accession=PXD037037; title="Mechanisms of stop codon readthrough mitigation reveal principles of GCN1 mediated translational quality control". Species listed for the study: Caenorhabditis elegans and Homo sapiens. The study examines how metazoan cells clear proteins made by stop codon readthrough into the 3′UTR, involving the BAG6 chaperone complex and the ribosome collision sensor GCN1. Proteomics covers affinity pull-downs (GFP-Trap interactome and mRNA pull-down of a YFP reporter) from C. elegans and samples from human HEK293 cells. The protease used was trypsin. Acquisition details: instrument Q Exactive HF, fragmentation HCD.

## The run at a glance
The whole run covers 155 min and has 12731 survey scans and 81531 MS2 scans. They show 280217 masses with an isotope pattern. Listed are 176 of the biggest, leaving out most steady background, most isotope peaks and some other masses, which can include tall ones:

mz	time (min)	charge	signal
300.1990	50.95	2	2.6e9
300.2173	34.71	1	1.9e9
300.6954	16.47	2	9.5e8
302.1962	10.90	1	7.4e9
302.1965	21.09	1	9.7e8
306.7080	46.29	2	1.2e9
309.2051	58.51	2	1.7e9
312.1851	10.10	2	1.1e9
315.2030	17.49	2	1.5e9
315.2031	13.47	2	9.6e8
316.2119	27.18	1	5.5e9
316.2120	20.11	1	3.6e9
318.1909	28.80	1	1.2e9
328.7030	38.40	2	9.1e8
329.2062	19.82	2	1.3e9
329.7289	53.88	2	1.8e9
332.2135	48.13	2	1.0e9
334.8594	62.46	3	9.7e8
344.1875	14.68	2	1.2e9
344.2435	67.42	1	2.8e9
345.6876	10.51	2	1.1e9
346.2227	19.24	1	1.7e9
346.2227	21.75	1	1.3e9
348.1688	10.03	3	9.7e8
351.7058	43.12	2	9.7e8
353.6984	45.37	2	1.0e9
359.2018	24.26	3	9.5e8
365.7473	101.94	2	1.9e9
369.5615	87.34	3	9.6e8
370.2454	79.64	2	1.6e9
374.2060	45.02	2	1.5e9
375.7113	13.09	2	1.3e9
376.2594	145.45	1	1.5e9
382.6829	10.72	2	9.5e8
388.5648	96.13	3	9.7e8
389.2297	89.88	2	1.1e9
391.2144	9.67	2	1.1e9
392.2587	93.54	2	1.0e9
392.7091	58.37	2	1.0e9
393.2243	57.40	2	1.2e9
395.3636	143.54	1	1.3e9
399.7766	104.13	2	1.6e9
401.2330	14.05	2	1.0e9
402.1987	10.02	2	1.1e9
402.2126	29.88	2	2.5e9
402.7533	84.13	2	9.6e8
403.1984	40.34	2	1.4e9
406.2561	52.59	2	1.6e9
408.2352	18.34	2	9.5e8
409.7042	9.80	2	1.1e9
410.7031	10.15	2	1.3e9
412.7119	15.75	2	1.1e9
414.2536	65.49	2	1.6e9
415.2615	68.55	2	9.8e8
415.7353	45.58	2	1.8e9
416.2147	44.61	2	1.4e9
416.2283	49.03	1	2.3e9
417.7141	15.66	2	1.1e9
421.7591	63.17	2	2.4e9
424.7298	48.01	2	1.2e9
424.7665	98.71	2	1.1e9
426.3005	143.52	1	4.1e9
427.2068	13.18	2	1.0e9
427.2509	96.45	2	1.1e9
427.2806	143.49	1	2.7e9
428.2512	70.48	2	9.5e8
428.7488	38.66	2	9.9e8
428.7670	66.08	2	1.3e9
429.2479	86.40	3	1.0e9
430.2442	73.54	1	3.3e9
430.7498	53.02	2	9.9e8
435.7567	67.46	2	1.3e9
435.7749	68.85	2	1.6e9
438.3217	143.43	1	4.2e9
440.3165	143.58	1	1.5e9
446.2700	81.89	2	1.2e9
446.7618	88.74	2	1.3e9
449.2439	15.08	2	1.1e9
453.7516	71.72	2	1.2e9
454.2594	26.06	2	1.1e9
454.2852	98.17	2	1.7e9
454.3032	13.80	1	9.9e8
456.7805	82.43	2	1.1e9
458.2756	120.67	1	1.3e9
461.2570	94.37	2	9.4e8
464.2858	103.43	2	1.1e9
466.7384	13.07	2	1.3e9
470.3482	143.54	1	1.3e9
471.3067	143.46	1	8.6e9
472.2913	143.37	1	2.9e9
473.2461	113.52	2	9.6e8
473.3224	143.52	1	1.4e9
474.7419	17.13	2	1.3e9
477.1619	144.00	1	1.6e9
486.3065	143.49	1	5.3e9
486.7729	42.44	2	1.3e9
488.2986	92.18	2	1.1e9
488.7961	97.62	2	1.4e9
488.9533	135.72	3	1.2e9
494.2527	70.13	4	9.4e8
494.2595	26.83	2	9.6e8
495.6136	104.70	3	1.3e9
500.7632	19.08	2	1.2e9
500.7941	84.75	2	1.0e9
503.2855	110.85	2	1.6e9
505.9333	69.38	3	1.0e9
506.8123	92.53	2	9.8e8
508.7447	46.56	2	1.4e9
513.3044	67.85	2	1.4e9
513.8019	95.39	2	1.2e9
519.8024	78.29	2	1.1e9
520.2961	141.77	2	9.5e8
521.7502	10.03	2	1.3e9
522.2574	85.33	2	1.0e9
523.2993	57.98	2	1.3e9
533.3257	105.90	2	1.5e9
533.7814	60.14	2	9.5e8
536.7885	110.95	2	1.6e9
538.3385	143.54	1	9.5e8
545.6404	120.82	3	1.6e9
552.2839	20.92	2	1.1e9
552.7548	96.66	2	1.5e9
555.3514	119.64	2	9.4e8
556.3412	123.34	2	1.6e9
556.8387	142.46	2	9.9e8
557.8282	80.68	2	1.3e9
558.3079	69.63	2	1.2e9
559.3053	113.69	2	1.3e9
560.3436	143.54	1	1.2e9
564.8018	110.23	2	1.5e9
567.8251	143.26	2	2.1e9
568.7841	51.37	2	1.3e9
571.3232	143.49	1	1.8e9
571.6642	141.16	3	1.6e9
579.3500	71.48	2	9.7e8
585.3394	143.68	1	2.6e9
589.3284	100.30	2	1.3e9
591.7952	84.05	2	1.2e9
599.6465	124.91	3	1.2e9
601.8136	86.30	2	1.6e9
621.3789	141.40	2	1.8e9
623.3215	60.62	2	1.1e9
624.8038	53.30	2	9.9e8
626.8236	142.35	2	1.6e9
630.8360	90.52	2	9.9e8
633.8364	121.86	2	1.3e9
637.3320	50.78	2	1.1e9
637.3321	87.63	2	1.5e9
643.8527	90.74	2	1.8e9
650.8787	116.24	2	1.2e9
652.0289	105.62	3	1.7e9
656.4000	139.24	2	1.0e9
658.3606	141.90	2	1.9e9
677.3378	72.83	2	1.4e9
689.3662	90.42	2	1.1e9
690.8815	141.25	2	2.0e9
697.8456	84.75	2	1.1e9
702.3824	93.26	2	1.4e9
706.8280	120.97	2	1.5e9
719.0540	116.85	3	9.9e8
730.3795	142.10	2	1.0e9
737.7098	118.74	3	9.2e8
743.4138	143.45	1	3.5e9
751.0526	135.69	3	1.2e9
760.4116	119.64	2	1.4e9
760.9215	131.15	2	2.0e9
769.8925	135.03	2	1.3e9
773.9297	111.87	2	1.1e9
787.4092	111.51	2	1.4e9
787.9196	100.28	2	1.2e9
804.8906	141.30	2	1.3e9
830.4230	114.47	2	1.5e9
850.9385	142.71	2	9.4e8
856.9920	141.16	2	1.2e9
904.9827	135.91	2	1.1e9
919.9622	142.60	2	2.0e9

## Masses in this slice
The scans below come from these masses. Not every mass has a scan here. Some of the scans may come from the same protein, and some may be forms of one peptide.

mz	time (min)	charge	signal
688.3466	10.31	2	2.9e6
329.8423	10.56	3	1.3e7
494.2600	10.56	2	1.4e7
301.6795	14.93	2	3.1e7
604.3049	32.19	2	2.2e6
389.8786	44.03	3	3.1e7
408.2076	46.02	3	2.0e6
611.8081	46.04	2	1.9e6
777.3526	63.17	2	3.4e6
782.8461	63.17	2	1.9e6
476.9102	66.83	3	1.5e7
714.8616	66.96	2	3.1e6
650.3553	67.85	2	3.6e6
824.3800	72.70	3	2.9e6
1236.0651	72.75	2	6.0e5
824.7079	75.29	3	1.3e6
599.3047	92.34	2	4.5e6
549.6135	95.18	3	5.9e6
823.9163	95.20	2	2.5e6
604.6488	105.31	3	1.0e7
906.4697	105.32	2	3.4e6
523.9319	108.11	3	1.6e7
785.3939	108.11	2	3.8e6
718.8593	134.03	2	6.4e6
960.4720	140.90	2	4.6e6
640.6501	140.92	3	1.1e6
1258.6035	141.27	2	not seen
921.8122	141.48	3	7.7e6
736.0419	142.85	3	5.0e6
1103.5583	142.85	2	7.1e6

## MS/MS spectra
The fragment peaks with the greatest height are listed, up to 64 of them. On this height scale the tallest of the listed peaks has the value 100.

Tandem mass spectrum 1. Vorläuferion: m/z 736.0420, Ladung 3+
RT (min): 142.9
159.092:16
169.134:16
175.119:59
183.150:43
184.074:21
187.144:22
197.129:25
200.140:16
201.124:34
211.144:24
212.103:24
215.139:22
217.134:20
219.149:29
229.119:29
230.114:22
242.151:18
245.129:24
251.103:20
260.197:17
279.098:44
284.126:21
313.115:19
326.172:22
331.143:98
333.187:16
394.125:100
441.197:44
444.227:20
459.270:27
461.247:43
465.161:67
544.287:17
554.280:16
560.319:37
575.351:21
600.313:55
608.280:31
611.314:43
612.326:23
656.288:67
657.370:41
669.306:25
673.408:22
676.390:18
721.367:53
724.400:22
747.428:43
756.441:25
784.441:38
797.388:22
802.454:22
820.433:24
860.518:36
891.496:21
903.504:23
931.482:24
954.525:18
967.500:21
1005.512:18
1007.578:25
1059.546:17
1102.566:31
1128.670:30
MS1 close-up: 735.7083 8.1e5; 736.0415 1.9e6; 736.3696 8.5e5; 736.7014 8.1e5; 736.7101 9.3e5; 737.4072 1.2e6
Best match: FVDAEDPFLLQEELTGNLR, 90%
Source protein: Ribosome biogenesis protein NOP53 (Y39B6A.33, Q9NEU5)
Peak annotations:
175.12,y1
459.27,y4
560.32,y5
673.41,y6
802.45,y7
931.48,y8
1059.55,y9
784.44,y7-H2O
219.15,a2

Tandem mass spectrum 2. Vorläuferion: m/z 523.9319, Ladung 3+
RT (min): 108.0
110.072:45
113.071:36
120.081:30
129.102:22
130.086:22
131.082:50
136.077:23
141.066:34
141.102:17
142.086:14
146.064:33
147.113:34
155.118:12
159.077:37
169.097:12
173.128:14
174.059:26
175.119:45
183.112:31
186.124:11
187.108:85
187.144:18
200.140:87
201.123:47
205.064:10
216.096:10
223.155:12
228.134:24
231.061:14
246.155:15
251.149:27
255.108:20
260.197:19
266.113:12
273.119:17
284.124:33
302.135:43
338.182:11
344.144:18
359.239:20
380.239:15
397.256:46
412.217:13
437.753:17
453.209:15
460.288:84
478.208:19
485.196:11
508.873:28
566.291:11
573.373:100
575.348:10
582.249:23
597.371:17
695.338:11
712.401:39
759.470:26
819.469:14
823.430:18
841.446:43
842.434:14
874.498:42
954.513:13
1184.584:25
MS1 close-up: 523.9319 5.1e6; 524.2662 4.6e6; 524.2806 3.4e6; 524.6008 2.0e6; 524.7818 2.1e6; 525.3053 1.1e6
Best match: GTNIDDIEDSIHIK, 99%
Source protein: Ribosome biogenesis protein NOP53 (Y39B6A.33, Q9NEU5)
Peak annotations:
147.11,y1
260.20,y2
397.26,y3
597.37,y5
712.40,y6
841.45,y7
954.51,y8
1184.58,y10
159.08,b2
273.12,b3
129.10,y1-H2O
130.09,y1-NH3
823.43,y7-H2O
412.22,y7-H2O++
141.07,b2-H2O
255.11,b3-H2O
131.08,a2
338.18,internal SIH
344.14,internal IDD
453.21,internal DSIH
110.07,H immonium

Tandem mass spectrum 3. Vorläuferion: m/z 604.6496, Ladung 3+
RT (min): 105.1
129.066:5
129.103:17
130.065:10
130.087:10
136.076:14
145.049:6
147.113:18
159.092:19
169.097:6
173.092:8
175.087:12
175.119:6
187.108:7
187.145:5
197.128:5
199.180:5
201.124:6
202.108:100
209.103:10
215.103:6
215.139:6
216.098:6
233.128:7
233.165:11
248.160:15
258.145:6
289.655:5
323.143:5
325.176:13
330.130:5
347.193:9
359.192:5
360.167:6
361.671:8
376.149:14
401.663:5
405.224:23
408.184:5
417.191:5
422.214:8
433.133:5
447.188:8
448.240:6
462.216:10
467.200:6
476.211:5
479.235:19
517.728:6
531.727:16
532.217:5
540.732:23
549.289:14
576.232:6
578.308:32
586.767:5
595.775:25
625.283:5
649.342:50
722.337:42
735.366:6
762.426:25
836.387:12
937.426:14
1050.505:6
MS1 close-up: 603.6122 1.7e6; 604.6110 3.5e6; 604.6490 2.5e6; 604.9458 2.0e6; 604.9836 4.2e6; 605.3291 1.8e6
Best match: HANVGVALLTNPYDAEK, 99%
Source protein: Probable manganese-transporting ATPase catp-8 (catp-8, P90747)
Peak annotations:
147.11,y1
347.19,y3
462.22,y4
625.28,y5
722.34,y6
361.67,y6++
836.39,y7
937.43,y8
1050.51,y9
209.10,b2
323.14,b3
422.21,b4
479.24,b5
578.31,b6
289.66,b6++
649.34,b7
325.18,b7++
762.43,b8
129.10,y1-H2O
130.09,y1-NH3
258.15,y2-H2O
187.15,internal LT-CO
197.13,internal LT-H2O
215.14,internal LT
216.10,internal TN
376.15,internal PYD
447.19,internal PYDA
476.21,internal TNPY
576.23,internal PYDAE
136.08,Y immonium

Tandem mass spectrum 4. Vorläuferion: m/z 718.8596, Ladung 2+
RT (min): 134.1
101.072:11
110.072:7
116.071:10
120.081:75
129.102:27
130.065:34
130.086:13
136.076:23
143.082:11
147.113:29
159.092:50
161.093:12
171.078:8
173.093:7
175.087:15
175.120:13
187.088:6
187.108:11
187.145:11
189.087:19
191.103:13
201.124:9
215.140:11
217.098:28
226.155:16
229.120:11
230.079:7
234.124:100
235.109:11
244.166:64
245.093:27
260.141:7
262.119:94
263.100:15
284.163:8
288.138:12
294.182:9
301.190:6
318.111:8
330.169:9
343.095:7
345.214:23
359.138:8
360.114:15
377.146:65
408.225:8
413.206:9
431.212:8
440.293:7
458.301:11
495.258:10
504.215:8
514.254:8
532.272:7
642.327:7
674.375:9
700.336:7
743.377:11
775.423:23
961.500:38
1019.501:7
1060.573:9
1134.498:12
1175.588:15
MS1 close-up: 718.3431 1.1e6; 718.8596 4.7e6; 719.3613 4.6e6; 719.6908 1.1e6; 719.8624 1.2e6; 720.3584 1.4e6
Best match: NFDVWTTDLTPK, 99%
Source protein: Ribosome biogenesis protein NOP53 (Y39B6A.33, Q9NEU5)
Peak annotations:
147.11,y1
244.17,y2
345.21,y3
458.30,y4
674.38,y6
775.42,y7
961.50,y8
1060.57,y9
1175.59,y10
262.12,b2
377.15,b3
129.10,y1-H2O
130.09,y1-NH3
226.16,y2-H2O
440.29,y4-H2O
245.09,b2-NH3
359.14,b3-H2O
234.12,a2
187.15,internal LT-CO
201.12,internal DL-CO
215.14,internal LT
229.12,internal DL
330.17,internal TDL
431.21,internal TTDL
120.08,F immonium
159.09,W immonium

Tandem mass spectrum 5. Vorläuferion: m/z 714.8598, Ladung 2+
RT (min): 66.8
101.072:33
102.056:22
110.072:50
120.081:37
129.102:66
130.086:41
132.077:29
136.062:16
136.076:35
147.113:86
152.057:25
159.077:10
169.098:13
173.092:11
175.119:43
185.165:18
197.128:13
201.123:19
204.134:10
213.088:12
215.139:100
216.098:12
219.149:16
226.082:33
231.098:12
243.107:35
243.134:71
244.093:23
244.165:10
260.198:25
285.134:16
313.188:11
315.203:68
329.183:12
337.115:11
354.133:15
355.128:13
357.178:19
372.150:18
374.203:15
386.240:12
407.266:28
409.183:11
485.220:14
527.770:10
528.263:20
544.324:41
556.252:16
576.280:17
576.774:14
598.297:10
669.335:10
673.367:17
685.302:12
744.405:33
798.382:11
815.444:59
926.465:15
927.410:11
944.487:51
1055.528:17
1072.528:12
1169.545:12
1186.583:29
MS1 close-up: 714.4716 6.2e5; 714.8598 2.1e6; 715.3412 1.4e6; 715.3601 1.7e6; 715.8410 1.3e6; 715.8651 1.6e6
Best match: LENQEAAEHFLK, 99%
Source protein: Ribosome biogenesis protein NOP53 (Y39B6A.33, Q9NEU5)
Peak annotations:
147.11,y1
260.20,y2
407.27,y3
544.32,y4
673.37,y5
744.41,y6
815.44,y7
944.49,y8
1186.58,y10
243.13,b2
357.18,b3
129.10,y1-H2O
130.09,y1-NH3
1055.53,y9-NH3
527.77,y9-H2O++
528.26,y9-NH3++
215.14,a2
329.18,a3
216.10,internal EN-CO
226.08,internal EN-H2O
243.11,internal NQ
244.09,internal EN
285.13,internal HF
372.15,internal ENQ
409.18,internal AAEH
101.07,Q immonium
102.06,E immonium
110.07,H immonium
120.08,F immonium

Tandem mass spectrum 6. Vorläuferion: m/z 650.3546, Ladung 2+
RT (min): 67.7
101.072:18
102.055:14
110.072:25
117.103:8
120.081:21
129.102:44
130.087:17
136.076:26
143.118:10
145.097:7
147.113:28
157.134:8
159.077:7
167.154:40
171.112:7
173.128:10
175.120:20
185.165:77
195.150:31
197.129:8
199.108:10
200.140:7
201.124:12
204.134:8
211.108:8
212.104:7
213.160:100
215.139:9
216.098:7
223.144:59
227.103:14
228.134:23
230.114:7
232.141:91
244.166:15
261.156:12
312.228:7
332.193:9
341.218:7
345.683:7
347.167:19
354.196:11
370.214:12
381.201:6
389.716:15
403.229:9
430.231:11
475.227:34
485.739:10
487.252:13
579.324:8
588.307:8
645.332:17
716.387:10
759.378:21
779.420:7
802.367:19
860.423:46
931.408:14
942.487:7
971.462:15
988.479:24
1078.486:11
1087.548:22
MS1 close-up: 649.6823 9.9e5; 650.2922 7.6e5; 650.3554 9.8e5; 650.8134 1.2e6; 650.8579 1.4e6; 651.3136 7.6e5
Best match: VLVQTNGIGAN[+0.9840]GR, 99%
Source protein: Histone H1.5 (hil-5, O01833)
Peak annotations:
175.12,y1
232.14,y2
347.17,y3
475.23,y5
588.31,y6
645.33,y7
759.38,y8
860.42,y9
988.48,y10
1087.55,y11
213.16,b2
312.23,b3
971.46,y10-NH3
485.74,y10-H2O++
195.15,b2-H2O
185.17,a2
143.12,internal GI-CO
171.11,internal GI
200.14,internal VQ-CO
212.10,internal QT-H2O
216.10,internal TN
228.13,internal VQ
230.11,internal QT
341.22,internal LVQ
101.07,Q immonium

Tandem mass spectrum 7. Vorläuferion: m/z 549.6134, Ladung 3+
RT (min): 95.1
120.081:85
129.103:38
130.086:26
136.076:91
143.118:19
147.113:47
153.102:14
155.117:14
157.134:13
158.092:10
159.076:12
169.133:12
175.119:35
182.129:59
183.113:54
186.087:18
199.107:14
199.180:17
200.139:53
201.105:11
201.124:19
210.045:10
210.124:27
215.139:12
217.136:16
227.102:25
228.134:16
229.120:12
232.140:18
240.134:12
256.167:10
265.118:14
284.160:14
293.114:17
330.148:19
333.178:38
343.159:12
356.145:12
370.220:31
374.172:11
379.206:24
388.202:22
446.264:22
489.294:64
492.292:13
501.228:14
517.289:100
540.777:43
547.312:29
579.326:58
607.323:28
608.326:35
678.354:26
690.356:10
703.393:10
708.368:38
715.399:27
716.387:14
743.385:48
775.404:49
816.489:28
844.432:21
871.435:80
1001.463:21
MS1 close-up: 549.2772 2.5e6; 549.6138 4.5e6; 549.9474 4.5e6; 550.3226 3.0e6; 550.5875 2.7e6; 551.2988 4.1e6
Best match: RVNFPEEPMTLGEK, 99%
Source protein: LDL receptor repeat-containing protein egg-1 (egg-1, Q09967)
Peak annotations:
147.11,y1
333.18,y3
446.26,y4
547.31,y5
678.35,y6
775.40,y7
388.20,y7++
370.22,b3
517.29,b4
743.39,b6
129.10,y1-H2O
130.09,y1-NH3
489.29,a4
330.15,internal PMT
356.15,internal PEE
374.17,internal FPE
120.08,F immonium

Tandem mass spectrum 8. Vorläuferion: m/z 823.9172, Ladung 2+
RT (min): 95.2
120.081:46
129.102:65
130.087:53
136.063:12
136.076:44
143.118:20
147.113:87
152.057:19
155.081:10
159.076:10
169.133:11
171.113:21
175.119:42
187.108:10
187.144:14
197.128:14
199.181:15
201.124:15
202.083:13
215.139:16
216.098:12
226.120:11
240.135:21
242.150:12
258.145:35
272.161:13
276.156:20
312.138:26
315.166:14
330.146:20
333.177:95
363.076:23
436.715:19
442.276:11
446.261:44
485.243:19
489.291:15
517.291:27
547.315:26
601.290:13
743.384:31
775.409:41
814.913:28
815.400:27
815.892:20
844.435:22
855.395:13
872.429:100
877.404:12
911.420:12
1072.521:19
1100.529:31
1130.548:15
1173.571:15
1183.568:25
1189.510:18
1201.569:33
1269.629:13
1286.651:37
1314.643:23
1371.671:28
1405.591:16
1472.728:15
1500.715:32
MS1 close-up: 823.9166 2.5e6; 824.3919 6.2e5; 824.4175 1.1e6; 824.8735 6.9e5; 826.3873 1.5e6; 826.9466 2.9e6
The same neutral mass as scan 7, in a different charge state and at about the same time. The peaks in common include that scan's b4, b6, y1, y3, y4, y5 and y7.
Best match: RVNFPEEPMTLGEK, 99%
Source protein: LDL receptor repeat-containing protein egg-1 (egg-1, Q09967)
Peak annotations:
147.11,y1
276.16,y2
333.18,y3
446.26,y4
547.32,y5
775.41,y7
1130.55,y10
517.29,b4
743.38,b6
872.43,b7
436.72,b7++
485.24,b8++
1100.53,b9
1201.57,b10
601.29,b10++
1314.64,b11
1371.67,b12
1500.72,b13
129.10,y1-H2O
130.09,y1-NH3
258.15,y2-H2O
315.17,y3-H2O
1472.73,y13-H2O
855.40,b7-NH3
1183.57,b10-H2O
489.29,a4
844.44,a7
1072.52,a9
1173.57,a10
1286.65,a11
814.91,parent-H2O++
815.40,parent-NH3++
143.12,internal LG-CO
171.11,internal LG
187.14,internal TL-CO
197.13,internal TL-H2O
215.14,internal TL
272.16,internal TLG
120.08,F immonium

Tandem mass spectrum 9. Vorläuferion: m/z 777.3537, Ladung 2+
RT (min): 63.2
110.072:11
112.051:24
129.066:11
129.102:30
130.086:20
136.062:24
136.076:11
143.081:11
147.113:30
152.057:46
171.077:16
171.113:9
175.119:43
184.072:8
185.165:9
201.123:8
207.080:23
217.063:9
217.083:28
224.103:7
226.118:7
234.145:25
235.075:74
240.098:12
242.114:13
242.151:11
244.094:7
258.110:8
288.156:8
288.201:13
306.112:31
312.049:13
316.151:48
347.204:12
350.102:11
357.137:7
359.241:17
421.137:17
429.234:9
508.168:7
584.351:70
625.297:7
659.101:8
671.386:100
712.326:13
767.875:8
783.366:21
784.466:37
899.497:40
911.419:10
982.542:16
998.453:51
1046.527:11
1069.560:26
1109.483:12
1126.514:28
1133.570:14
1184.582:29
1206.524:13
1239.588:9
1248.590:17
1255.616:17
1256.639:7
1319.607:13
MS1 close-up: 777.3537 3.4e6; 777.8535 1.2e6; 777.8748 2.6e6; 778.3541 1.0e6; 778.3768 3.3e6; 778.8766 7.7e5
Best match: M[+15.9949]SADSM[+15.9949]DISPQAIR, 99%
Source protein: LDL receptor repeat-containing protein egg-1 (egg-1, Q09967)
Peak annotations:
175.12,y1
288.20,y2
359.24,y3
584.35,y5
671.39,y6
784.47,y7
899.50,y8
1046.53,y9
1133.57,y10
1248.59,y11
1319.61,y12
235.08,b2
306.11,b3
421.14,b4
508.17,b5
1069.56,y10-CH4SO
1184.58,y11-CH4SO
171.08,b2-CH4SO
217.06,b2-H2O
242.11,b3-CH4SO
207.08,a2
201.12,internal IS
226.12,internal PQ
316.15,internal DIS
350.10,internal DSM[+15.9949]

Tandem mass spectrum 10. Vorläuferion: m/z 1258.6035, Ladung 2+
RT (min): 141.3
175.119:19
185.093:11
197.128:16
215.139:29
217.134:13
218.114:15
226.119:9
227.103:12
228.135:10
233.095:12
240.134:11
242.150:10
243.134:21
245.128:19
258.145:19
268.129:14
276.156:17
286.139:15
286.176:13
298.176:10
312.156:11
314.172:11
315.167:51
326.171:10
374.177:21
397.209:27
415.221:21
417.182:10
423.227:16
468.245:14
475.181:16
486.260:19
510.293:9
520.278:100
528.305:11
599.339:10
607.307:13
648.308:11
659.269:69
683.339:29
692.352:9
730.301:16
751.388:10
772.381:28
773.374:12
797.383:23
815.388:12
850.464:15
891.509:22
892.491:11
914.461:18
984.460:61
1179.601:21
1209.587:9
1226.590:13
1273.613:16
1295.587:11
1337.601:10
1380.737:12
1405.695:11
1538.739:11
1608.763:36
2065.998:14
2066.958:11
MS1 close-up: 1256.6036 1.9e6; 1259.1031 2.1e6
Best match: GFGVM[+15.9949]LGHVFM[+15.9949]EPATINYPFEK, 90%
Source protein: Probable NADH dehydrogenase [ubiquinone] iron-sulfur protein 8, mitochondrial (ndus-8, Q22619)
Peak annotations:
276.16,y2
423.23,y3
520.28,y4
683.34,y5
797.38,y6
1179.60,y10
815.39,b8
914.46,b9
1337.60,b12
258.15,y2-H2O
751.39,b8-CH4SO
850.46,b9-CH4SO
1273.61,b12-CH4SO
286.18,internal ATI

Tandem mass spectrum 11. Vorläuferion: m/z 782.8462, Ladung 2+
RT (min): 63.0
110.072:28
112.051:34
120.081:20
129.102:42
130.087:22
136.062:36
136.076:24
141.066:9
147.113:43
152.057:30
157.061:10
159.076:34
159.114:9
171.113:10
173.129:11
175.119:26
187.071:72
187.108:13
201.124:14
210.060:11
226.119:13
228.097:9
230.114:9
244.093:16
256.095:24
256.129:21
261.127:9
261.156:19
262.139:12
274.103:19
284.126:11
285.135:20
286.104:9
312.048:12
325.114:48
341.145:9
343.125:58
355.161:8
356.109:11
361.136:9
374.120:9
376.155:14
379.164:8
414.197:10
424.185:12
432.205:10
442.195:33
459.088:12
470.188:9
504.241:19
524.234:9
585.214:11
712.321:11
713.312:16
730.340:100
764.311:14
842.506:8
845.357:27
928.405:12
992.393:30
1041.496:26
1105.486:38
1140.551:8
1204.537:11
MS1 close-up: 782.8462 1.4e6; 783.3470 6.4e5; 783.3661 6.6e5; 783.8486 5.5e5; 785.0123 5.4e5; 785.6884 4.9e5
Best match: DASSVLM[+15.9949]DPENENK, 99%
Source protein: Wsv008 (CELE_K03H1.12, Q9XVX7)
Peak annotations:
147.11,y1
261.16,y2
504.24,y4
730.34,y6
845.36,y7
992.39,y8
1105.49,y9
1204.54,y10
187.07,b2
274.10,b3
361.14,b4
129.10,y1-H2O
130.09,y1-NH3
712.32,y6-H2O
713.31,y6-NH3
928.41,y8-CH4SO
1140.55,y10-CH4SO
256.10,b3-H2O
343.13,b4-H2O
442.20,b5-H2O
159.08,a2
159.11,internal SV-CO
187.11,internal SV
244.09,internal EN
261.13,internal LM[+15.9949]
341.15,internal PEN
376.16,internal LM[+15.9949]D
470.19,internal PENE

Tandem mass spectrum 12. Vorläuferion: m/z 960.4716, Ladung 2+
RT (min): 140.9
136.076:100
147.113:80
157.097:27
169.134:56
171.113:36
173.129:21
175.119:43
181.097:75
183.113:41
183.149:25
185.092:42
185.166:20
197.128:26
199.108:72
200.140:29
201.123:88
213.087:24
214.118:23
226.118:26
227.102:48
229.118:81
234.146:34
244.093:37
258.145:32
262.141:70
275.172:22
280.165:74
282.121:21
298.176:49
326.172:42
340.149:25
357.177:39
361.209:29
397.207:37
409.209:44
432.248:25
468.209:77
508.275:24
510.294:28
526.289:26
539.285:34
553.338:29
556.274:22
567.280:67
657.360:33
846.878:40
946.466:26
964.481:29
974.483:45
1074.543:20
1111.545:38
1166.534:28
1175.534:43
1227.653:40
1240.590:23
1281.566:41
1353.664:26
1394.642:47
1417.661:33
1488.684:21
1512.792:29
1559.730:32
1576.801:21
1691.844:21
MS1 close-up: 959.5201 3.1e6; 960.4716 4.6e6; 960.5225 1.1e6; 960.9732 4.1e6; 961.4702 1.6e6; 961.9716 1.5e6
Best match: [-17.0265]-QLDQVLEHGGDIEAAVDK, 99%
Source protein: Saposin B-type domain-containing protein (spp-15, Q9BIC4)
Peak annotations:
147.11,y1
262.14,y2
361.21,y3
432.25,y4
974.48,y10
1111.55,y11
556.27,y11++
1240.59,y12
1353.66,y13
340.15,b3
468.21,b4
567.28,b5
946.47,b8
1175.53,b11
1417.66,b13
1488.68,b14
1559.73,b15
197.13,a2
539.29,a5
357.18,internal LDQ

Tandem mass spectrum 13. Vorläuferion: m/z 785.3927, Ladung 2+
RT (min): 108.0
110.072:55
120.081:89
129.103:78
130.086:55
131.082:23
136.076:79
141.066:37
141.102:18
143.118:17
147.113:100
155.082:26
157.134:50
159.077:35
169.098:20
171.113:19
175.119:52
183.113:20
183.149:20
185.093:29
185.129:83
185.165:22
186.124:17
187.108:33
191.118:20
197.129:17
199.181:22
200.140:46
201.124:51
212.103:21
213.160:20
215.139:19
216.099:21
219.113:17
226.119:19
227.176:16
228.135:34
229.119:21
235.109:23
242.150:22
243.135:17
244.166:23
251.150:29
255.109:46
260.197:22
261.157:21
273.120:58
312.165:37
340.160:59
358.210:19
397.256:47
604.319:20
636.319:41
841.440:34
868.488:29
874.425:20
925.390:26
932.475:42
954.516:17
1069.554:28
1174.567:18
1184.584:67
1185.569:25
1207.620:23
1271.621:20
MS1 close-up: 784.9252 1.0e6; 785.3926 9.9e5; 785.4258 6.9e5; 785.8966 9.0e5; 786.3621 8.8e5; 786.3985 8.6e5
Same neutral mass as scan 2, in a different charge state and at about the same time. Shared peaks include that scan's b2, b3, y1, y2, y3, y7 and y10.
Best match: GTNIDDIEDSIHIK, 99%
Source protein: Ribosome biogenesis protein NOP53 (Y39B6A.33, Q9NEU5)
Peak annotations:
147.11,y1
260.20,y2
397.26,y3
841.44,y7
1069.55,y9
1184.58,y10
159.08,b2
273.12,b3
129.10,y1-H2O
130.09,y1-NH3
141.07,b2-H2O
255.11,b3-H2O
131.08,a2
110.07,H immonium

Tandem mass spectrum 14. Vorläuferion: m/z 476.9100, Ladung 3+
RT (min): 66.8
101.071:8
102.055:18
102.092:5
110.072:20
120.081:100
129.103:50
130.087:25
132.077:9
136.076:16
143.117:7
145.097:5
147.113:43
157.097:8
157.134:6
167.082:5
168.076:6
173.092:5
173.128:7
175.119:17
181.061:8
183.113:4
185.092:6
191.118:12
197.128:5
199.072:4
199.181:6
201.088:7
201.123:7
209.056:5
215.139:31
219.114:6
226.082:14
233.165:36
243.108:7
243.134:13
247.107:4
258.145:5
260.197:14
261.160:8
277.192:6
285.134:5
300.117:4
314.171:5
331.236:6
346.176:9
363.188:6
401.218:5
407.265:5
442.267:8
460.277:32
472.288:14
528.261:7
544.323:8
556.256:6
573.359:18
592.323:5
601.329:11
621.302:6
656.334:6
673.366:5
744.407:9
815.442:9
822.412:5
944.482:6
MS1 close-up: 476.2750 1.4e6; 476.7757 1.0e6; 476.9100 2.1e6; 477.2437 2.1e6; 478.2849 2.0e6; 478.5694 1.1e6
The same neutral mass as scan 5, in a different charge state and at about the same time. Recurring here: scan 5's y1, y2, y3, y4, y5, y6, y7 and y8.
Best match: LENQEAAEHFLK, 99%
Source protein: Ribosome biogenesis protein NOP53 (Y39B6A.33, Q9NEU5)
Peak annotations:
147.11,y1
260.20,y2
407.27,y3
544.32,y4
673.37,y5
744.41,y6
815.44,y7
944.48,y8
243.13,b2
129.10,y1-H2O
130.09,y1-NH3
656.33,y5-NH3
528.26,y9-NH3++
215.14,a2
101.07,Q immonium
102.06,E immonium
110.07,H immonium
120.08,F immonium

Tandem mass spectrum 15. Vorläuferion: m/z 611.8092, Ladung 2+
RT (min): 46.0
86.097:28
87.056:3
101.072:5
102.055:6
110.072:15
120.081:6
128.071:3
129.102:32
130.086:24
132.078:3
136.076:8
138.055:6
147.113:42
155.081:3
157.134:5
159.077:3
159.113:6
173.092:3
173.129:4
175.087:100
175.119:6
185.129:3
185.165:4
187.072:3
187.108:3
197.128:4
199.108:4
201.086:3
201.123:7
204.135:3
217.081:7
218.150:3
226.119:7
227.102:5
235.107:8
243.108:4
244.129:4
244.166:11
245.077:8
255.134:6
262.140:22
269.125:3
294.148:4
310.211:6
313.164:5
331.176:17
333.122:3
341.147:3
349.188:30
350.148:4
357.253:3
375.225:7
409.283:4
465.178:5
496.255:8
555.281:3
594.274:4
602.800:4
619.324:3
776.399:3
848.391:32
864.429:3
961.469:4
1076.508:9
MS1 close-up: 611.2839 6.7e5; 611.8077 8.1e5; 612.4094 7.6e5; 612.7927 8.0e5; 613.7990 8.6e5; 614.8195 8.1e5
Best match: ERYGIGGDIDK, 90%
Source protein: Splicing factor 3B subunit 6-like protein (sftb-6, Q8ITY4)
Peak annotations:
147.11,y1
262.14,y2
375.23,y3
619.32,b5
848.39,b8
961.47,b9
1076.51,b10
129.10,y1-H2O
130.09,y1-NH3
244.13,y2-H2O
269.13,b2-NH3
102.06,a1
602.80,parent-H2O++
86.10,L/I immonium
136.08,Y immonium

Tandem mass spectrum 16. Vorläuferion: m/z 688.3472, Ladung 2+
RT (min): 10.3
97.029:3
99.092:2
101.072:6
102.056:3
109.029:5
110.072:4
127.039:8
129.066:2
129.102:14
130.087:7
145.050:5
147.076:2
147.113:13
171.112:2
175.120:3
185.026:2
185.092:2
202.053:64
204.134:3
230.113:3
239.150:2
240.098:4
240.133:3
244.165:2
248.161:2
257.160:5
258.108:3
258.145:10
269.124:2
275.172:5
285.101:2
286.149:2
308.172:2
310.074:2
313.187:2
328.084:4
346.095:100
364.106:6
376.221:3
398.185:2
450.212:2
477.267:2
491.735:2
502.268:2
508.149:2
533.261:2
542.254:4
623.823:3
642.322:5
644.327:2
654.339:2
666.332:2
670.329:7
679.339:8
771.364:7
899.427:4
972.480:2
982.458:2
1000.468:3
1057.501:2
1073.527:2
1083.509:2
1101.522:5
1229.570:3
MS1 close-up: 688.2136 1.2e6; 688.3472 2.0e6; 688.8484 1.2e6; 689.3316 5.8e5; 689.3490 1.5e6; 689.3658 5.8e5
Best match: ERQEVEQTTQK, 99%
Source protein: SAYSvFN domain-containing protein (C13F10.5, O01486)
Peak annotations:
147.11,y1
275.17,y2
376.22,y3
477.27,y4
623.82,y10++
286.15,b2
642.32,b5
771.36,b6
899.43,b7
450.21,b7++
1000.47,b8
1101.52,b9
1229.57,b10
129.10,y1-H2O
130.09,y1-NH3
257.16,y2-H2O
258.15,y2-NH3
1073.53,y9-NH3
269.12,b2-NH3
982.46,b8-H2O
491.74,b8-H2O++
1083.51,b9-H2O
542.25,b9-H2O++
102.06,a1
972.48,a8
679.34,parent-H2O++
101.07,Q immonium

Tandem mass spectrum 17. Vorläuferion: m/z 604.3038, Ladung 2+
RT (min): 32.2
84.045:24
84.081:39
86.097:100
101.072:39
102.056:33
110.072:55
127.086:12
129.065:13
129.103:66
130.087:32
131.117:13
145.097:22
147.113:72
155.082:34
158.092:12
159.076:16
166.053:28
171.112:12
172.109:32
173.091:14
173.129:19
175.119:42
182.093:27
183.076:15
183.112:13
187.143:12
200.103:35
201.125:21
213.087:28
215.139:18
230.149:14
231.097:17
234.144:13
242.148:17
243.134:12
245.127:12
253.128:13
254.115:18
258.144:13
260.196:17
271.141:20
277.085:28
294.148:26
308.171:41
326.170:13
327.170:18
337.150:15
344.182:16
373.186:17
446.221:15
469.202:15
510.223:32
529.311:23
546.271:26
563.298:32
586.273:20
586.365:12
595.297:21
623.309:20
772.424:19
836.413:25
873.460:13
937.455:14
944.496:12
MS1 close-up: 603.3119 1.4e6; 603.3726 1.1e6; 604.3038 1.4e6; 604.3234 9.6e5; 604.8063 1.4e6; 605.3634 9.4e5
Best match: QAATGGVISEM[+15.9949]K, 99%
Source protein: Ribosome biogenesis protein NOP53 (Y39B6A.33, Q9NEU5)
Peak annotations:
147.11,y1
294.15,y2
510.22,y4
623.31,y5
836.41,y8
200.10,b2
271.14,b3
129.10,y1-H2O
130.09,y1-NH3
230.15,y2-CH4SO
772.42,y8-CH4SO
182.09,b2-H2O
183.08,b2-NH3
253.13,b3-H2O
254.12,b3-NH3
469.20,b6-NH3
101.07,a1
172.11,a2
595.30,parent-H2O++
84.05,E-H2O immonium
84.08,K-NH3 immonium
86.10,L/I immonium
102.06,E immonium

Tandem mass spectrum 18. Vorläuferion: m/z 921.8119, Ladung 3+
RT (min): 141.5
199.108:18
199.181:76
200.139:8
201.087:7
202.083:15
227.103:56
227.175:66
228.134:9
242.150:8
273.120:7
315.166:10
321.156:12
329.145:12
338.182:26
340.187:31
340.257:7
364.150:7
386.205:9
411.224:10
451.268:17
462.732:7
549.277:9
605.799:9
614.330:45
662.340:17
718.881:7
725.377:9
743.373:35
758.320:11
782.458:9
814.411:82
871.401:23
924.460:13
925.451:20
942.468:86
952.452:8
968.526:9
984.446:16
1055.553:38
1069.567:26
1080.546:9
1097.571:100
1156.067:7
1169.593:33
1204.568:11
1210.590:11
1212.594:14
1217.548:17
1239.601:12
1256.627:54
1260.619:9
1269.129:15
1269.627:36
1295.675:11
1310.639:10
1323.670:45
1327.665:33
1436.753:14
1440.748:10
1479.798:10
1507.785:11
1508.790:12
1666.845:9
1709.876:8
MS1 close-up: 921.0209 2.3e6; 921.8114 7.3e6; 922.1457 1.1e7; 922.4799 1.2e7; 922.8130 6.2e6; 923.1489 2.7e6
Best match: LLLNGDRWEPELASNLQAEYLYR, 99%
Source protein: Probable NADH dehydrogenase [ubiquinone] iron-sulfur protein 8, mitochondrial (ndus-8, Q22619)
Peak annotations:
338.18,y2
451.27,y3
614.33,y4
743.37,y5
814.41,y6
942.47,y7
1055.55,y8
1169.59,y9
1256.63,y10
1327.67,y11
1440.75,y12
1666.85,y14
1212.59,y20++
1269.13,y21++
227.18,b2
340.26,b3
782.46,b7
968.53,b8
1097.57,b9
1323.67,b11
662.34,b11++
1436.75,b12
718.88,b12++
1507.79,b13
321.16,y2-NH3
924.46,y7-H2O
925.45,y7-NH3
462.73,y7-H2O++
1239.60,y10-NH3
1310.64,y11-NH3
1260.62,y21-NH3++
1080.55,b9-NH3
199.18,a2
1295.68,a11
1479.80,a13
199.11,internal EP-CO
200.14,internal LN-CO
201.09,internal AE
202.08,internal SN
227.10,internal EP
228.13,internal LN
242.15,internal LQ
273.12,internal ASN
315.17,internal SNL
329.15,internal QAE
340.19,internal PEL
364.15,internal AEY
386.21,internal LASN
411.22,internal PELA
1269.63,y21++ isotope
1508.79,b13 isotope

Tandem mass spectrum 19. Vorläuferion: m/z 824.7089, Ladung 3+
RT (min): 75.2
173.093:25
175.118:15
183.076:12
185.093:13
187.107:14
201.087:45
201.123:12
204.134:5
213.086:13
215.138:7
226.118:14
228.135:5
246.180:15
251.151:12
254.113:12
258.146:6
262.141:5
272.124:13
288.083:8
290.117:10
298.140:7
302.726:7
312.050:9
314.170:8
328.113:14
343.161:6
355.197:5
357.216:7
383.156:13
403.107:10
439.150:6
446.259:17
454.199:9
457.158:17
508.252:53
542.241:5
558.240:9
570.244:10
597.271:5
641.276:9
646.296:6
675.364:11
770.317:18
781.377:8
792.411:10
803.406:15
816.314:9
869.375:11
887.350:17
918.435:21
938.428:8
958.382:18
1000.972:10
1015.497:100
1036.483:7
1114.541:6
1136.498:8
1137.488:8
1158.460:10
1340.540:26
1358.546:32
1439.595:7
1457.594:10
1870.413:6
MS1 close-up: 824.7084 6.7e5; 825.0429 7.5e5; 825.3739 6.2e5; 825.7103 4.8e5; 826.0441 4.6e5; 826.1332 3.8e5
Best match: EAAEAARQEN[+0.9840]GDDVPDDEIAEVK, 90%
Source protein: Ribosomal RNA processing protein 1 homolog (rrp-1, Q18674)
Peak annotations:
246.18,y2
446.26,y4
803.41,y7
918.44,y8
1015.50,y9
508.25,y9++
1114.54,y10
1000.97,y18++
1036.48,y19++
1136.50,y21++
201.09,b2
272.12,b3
1358.55,b13
1457.59,b14
357.22,y3-H2O
183.08,b2-H2O
254.11,b3-H2O
383.16,b4-H2O
454.20,b5-H2O
938.43,b9-H2O
1340.54,b13-H2O
1439.60,b14-H2O
173.09,a2
185.09,internal PD-CO
213.09,internal PD
288.08,internal N[+0.9840]GD
314.17,internal EIA
328.11,internal PDD
343.16,internal AAEA
403.11,internal N[+0.9840]GDD
457.16,internal PDDE
570.24,internal PDDEI
641.28,internal PDDEIA

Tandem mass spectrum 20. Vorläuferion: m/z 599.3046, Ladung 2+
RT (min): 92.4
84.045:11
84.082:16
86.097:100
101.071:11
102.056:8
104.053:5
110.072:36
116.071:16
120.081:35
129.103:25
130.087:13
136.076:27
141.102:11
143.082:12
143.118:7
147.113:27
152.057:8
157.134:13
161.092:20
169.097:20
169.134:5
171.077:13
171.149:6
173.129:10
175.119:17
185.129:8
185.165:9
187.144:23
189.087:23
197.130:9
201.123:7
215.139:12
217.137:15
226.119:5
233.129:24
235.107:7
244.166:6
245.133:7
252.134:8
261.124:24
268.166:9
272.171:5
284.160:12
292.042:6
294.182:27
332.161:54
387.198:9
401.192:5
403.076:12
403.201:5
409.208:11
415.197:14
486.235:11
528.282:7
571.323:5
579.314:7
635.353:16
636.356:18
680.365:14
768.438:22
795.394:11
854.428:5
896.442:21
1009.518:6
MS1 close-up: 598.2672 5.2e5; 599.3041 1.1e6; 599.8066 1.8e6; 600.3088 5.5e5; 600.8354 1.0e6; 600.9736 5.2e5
Best match: STLTDTGIDFK, 99%
Source protein: ADP-ribosylation factor-related protein 1 (CELE_R186.3, Q22013)
Peak annotations:
147.11,y1
294.18,y2
409.21,y3
579.31,y5
680.37,y6
795.39,y7
896.44,y8
1009.52,y9
189.09,b2
129.10,y1-H2O
130.09,y1-NH3
171.08,b2-H2O
284.16,b3-H2O
161.09,a2
84.08,K-NH3 immonium
86.10,L/I immonium
120.08,F immonium

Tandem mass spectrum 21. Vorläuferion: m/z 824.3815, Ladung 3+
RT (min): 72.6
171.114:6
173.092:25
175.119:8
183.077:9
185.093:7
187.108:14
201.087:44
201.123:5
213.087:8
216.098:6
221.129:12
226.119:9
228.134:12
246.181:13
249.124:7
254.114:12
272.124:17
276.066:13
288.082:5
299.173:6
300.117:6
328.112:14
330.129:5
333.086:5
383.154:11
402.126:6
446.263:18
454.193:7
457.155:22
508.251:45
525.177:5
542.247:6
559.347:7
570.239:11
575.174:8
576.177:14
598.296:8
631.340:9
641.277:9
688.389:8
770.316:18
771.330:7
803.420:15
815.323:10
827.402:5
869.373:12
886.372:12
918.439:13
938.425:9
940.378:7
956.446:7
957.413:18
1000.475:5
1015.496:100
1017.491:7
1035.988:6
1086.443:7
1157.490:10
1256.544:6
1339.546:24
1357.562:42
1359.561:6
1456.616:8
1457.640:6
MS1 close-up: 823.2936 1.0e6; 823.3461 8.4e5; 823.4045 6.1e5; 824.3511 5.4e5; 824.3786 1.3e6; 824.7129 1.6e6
Against scan 19, the neutral mass is about 0.98 Da lighter. The peaks in common include that scan's b2, b3, y2, y4, y7, y8, y9 and y9++. Shifted by that mass, divided by the ion's charge: scan 19's b13 to 1357.56, b14 to 1456.62, y18++ to 1000.48, y19++ to 1035.99.
Best match: EAAEAARQENGDDVPDDEIAEVK, 99%
Source protein: Ribosomal RNA processing protein 1 homolog (rrp-1, Q18674)
Peak annotations:
246.18,y2
446.26,y4
559.35,y5
688.39,y6
803.42,y7
918.44,y8
1015.50,y9
508.25,y9++
1000.48,y18++
1035.99,y19++
201.09,b2
272.12,b3
827.40,b8
956.45,b9
1357.56,b13
1456.62,b14
183.08,b2-H2O
254.11,b3-H2O
383.15,b4-H2O
454.19,b5-H2O
938.43,b9-H2O
1339.55,b13-H2O
173.09,a2
185.09,internal PD-CO
213.09,internal PD
288.08,internal GDD
328.11,internal PDD
330.13,internal DDV
402.13,internal NGDD
457.16,internal PDDE
570.24,internal PDDEI
641.28,internal PDDEIA

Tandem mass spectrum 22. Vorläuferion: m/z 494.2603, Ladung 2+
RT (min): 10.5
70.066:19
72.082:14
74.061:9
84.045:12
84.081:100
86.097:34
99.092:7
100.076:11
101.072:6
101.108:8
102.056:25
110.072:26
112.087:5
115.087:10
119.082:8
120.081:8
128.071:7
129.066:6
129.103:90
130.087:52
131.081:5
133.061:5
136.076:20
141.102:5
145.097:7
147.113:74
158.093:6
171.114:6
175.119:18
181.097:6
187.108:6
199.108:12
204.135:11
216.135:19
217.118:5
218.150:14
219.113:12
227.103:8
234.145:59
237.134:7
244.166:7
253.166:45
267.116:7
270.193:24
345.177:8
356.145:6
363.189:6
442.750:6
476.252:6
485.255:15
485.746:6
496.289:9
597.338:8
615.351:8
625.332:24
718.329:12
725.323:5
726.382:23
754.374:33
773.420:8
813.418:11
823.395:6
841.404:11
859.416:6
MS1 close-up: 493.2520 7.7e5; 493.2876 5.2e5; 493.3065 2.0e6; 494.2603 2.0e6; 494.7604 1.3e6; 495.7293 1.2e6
Best match: LRPEEESK, 99%
Source protein: LDL receptor repeat-containing protein egg-1 (egg-1, Q09967)
Peak annotations:
147.11,y1
234.15,y2
363.19,y3
718.33,y6
270.19,b2
496.29,b4
625.33,b5
754.37,b6
841.40,b7
129.10,y1-H2O
130.09,y1-NH3
216.14,y2-H2O
217.12,y2-NH3
345.18,y3-H2O
253.17,b2-NH3
823.40,b7-H2O
597.34,a5
726.38,a6
485.26,parent-H2O++
485.75,parent-NH3++
199.11,internal PE-CO
227.10,internal PE
356.15,internal PEE
70.07,P immonium
84.05,E-H2O immonium
84.08,K-NH3 immonium
86.10,L/I immonium
101.11,K immonium
102.06,E immonium
112.09,R-NH3 immonium

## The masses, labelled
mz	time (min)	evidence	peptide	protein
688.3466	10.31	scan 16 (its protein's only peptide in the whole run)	ERQEVEQTTQK	C13F10.5 (rests on one peptide)
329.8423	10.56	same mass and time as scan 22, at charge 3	LRPEEESK	egg-1
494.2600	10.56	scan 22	LRPEEESK	egg-1
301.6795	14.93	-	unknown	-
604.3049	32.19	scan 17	QAATGGVISEM[+15.9949]K	Y39B6A.33
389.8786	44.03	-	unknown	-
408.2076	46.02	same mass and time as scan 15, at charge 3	ERYGIGGDIDK	sftb-6
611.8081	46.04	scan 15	ERYGIGGDIDK	sftb-6
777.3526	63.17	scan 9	M[+15.9949]SADSM[+15.9949]DISPQAIR	egg-1
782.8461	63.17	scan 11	DASSVLM[+15.9949]DPENENK	Wsv008 (Q9XVX7)
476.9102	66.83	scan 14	LENQEAAEHFLK	Y39B6A.33
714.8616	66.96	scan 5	LENQEAAEHFLK	Y39B6A.33
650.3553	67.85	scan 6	VLVQTNGIGAN[+0.9840]GR	hil-5
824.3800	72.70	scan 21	EAAEAARQENGDDVPDDEIAEVK	rrp-1
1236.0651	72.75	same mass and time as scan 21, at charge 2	EAAEAARQENGDDVPDDEIAEVK	rrp-1
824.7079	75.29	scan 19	EAAEAARQEN[+0.9840]GDDVPDDEIAEVK	rrp-1
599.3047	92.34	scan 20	STLTDTGIDFK	ADP-ribosylation factor-related protein 1 (Q22013)
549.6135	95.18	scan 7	RVNFPEEPMTLGEK	egg-1
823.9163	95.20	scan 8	RVNFPEEPMTLGEK	egg-1
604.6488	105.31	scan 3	HANVGVALLTNPYDAEK	catp-8
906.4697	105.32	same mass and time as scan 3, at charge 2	HANVGVALLTNPYDAEK	catp-8
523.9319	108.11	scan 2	GTNIDDIEDSIHIK	Y39B6A.33
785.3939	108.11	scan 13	GTNIDDIEDSIHIK	Y39B6A.33
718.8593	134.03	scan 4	NFDVWTTDLTPK	Y39B6A.33
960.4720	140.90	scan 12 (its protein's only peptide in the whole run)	[-17.0265]-QLDQVLEHGGDIEAAVDK	spp-15 (rests on one peptide)
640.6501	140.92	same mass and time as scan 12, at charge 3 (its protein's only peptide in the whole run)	[-17.0265]-QLDQVLEHGGDIEAAVDK	spp-15 (rests on one peptide)
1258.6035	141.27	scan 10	GFGVM[+15.9949]LGHVFM[+15.9949]EPATINYPFEK	ndus-8
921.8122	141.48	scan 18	LLLNGDRWEPELASNLQAEYLYR	ndus-8
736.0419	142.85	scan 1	FVDAEDPFLLQEELTGNLR	Y39B6A.33
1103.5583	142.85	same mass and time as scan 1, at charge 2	FVDAEDPFLLQEELTGNLR	Y39B6A.33

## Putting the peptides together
- Scans 1, 2, 4, 5, 13, 14 and 17: 5 peptides of Ribosome biogenesis protein NOP53 (Y39B6A.33, Q9NEU5). These scans cover residues 23-36, 39-50, 133-144, 150-161 and 363-381 of its 438 residues.
- Scans 7, 8, 9 and 22: 3 peptides of LDL receptor repeat-containing protein egg-1 (egg-1, Q09967). These scans cover residues 10-23, 78-91 and 170-177 of its 551 residues.
- Scans 10 and 18: 2 peptides of Probable NADH dehydrogenase [ubiquinone] iron-sulfur protein 8, mitochondrial (ndus-8, Q22619). These scans cover residues 69-90 and 190-212 of its 212 residues.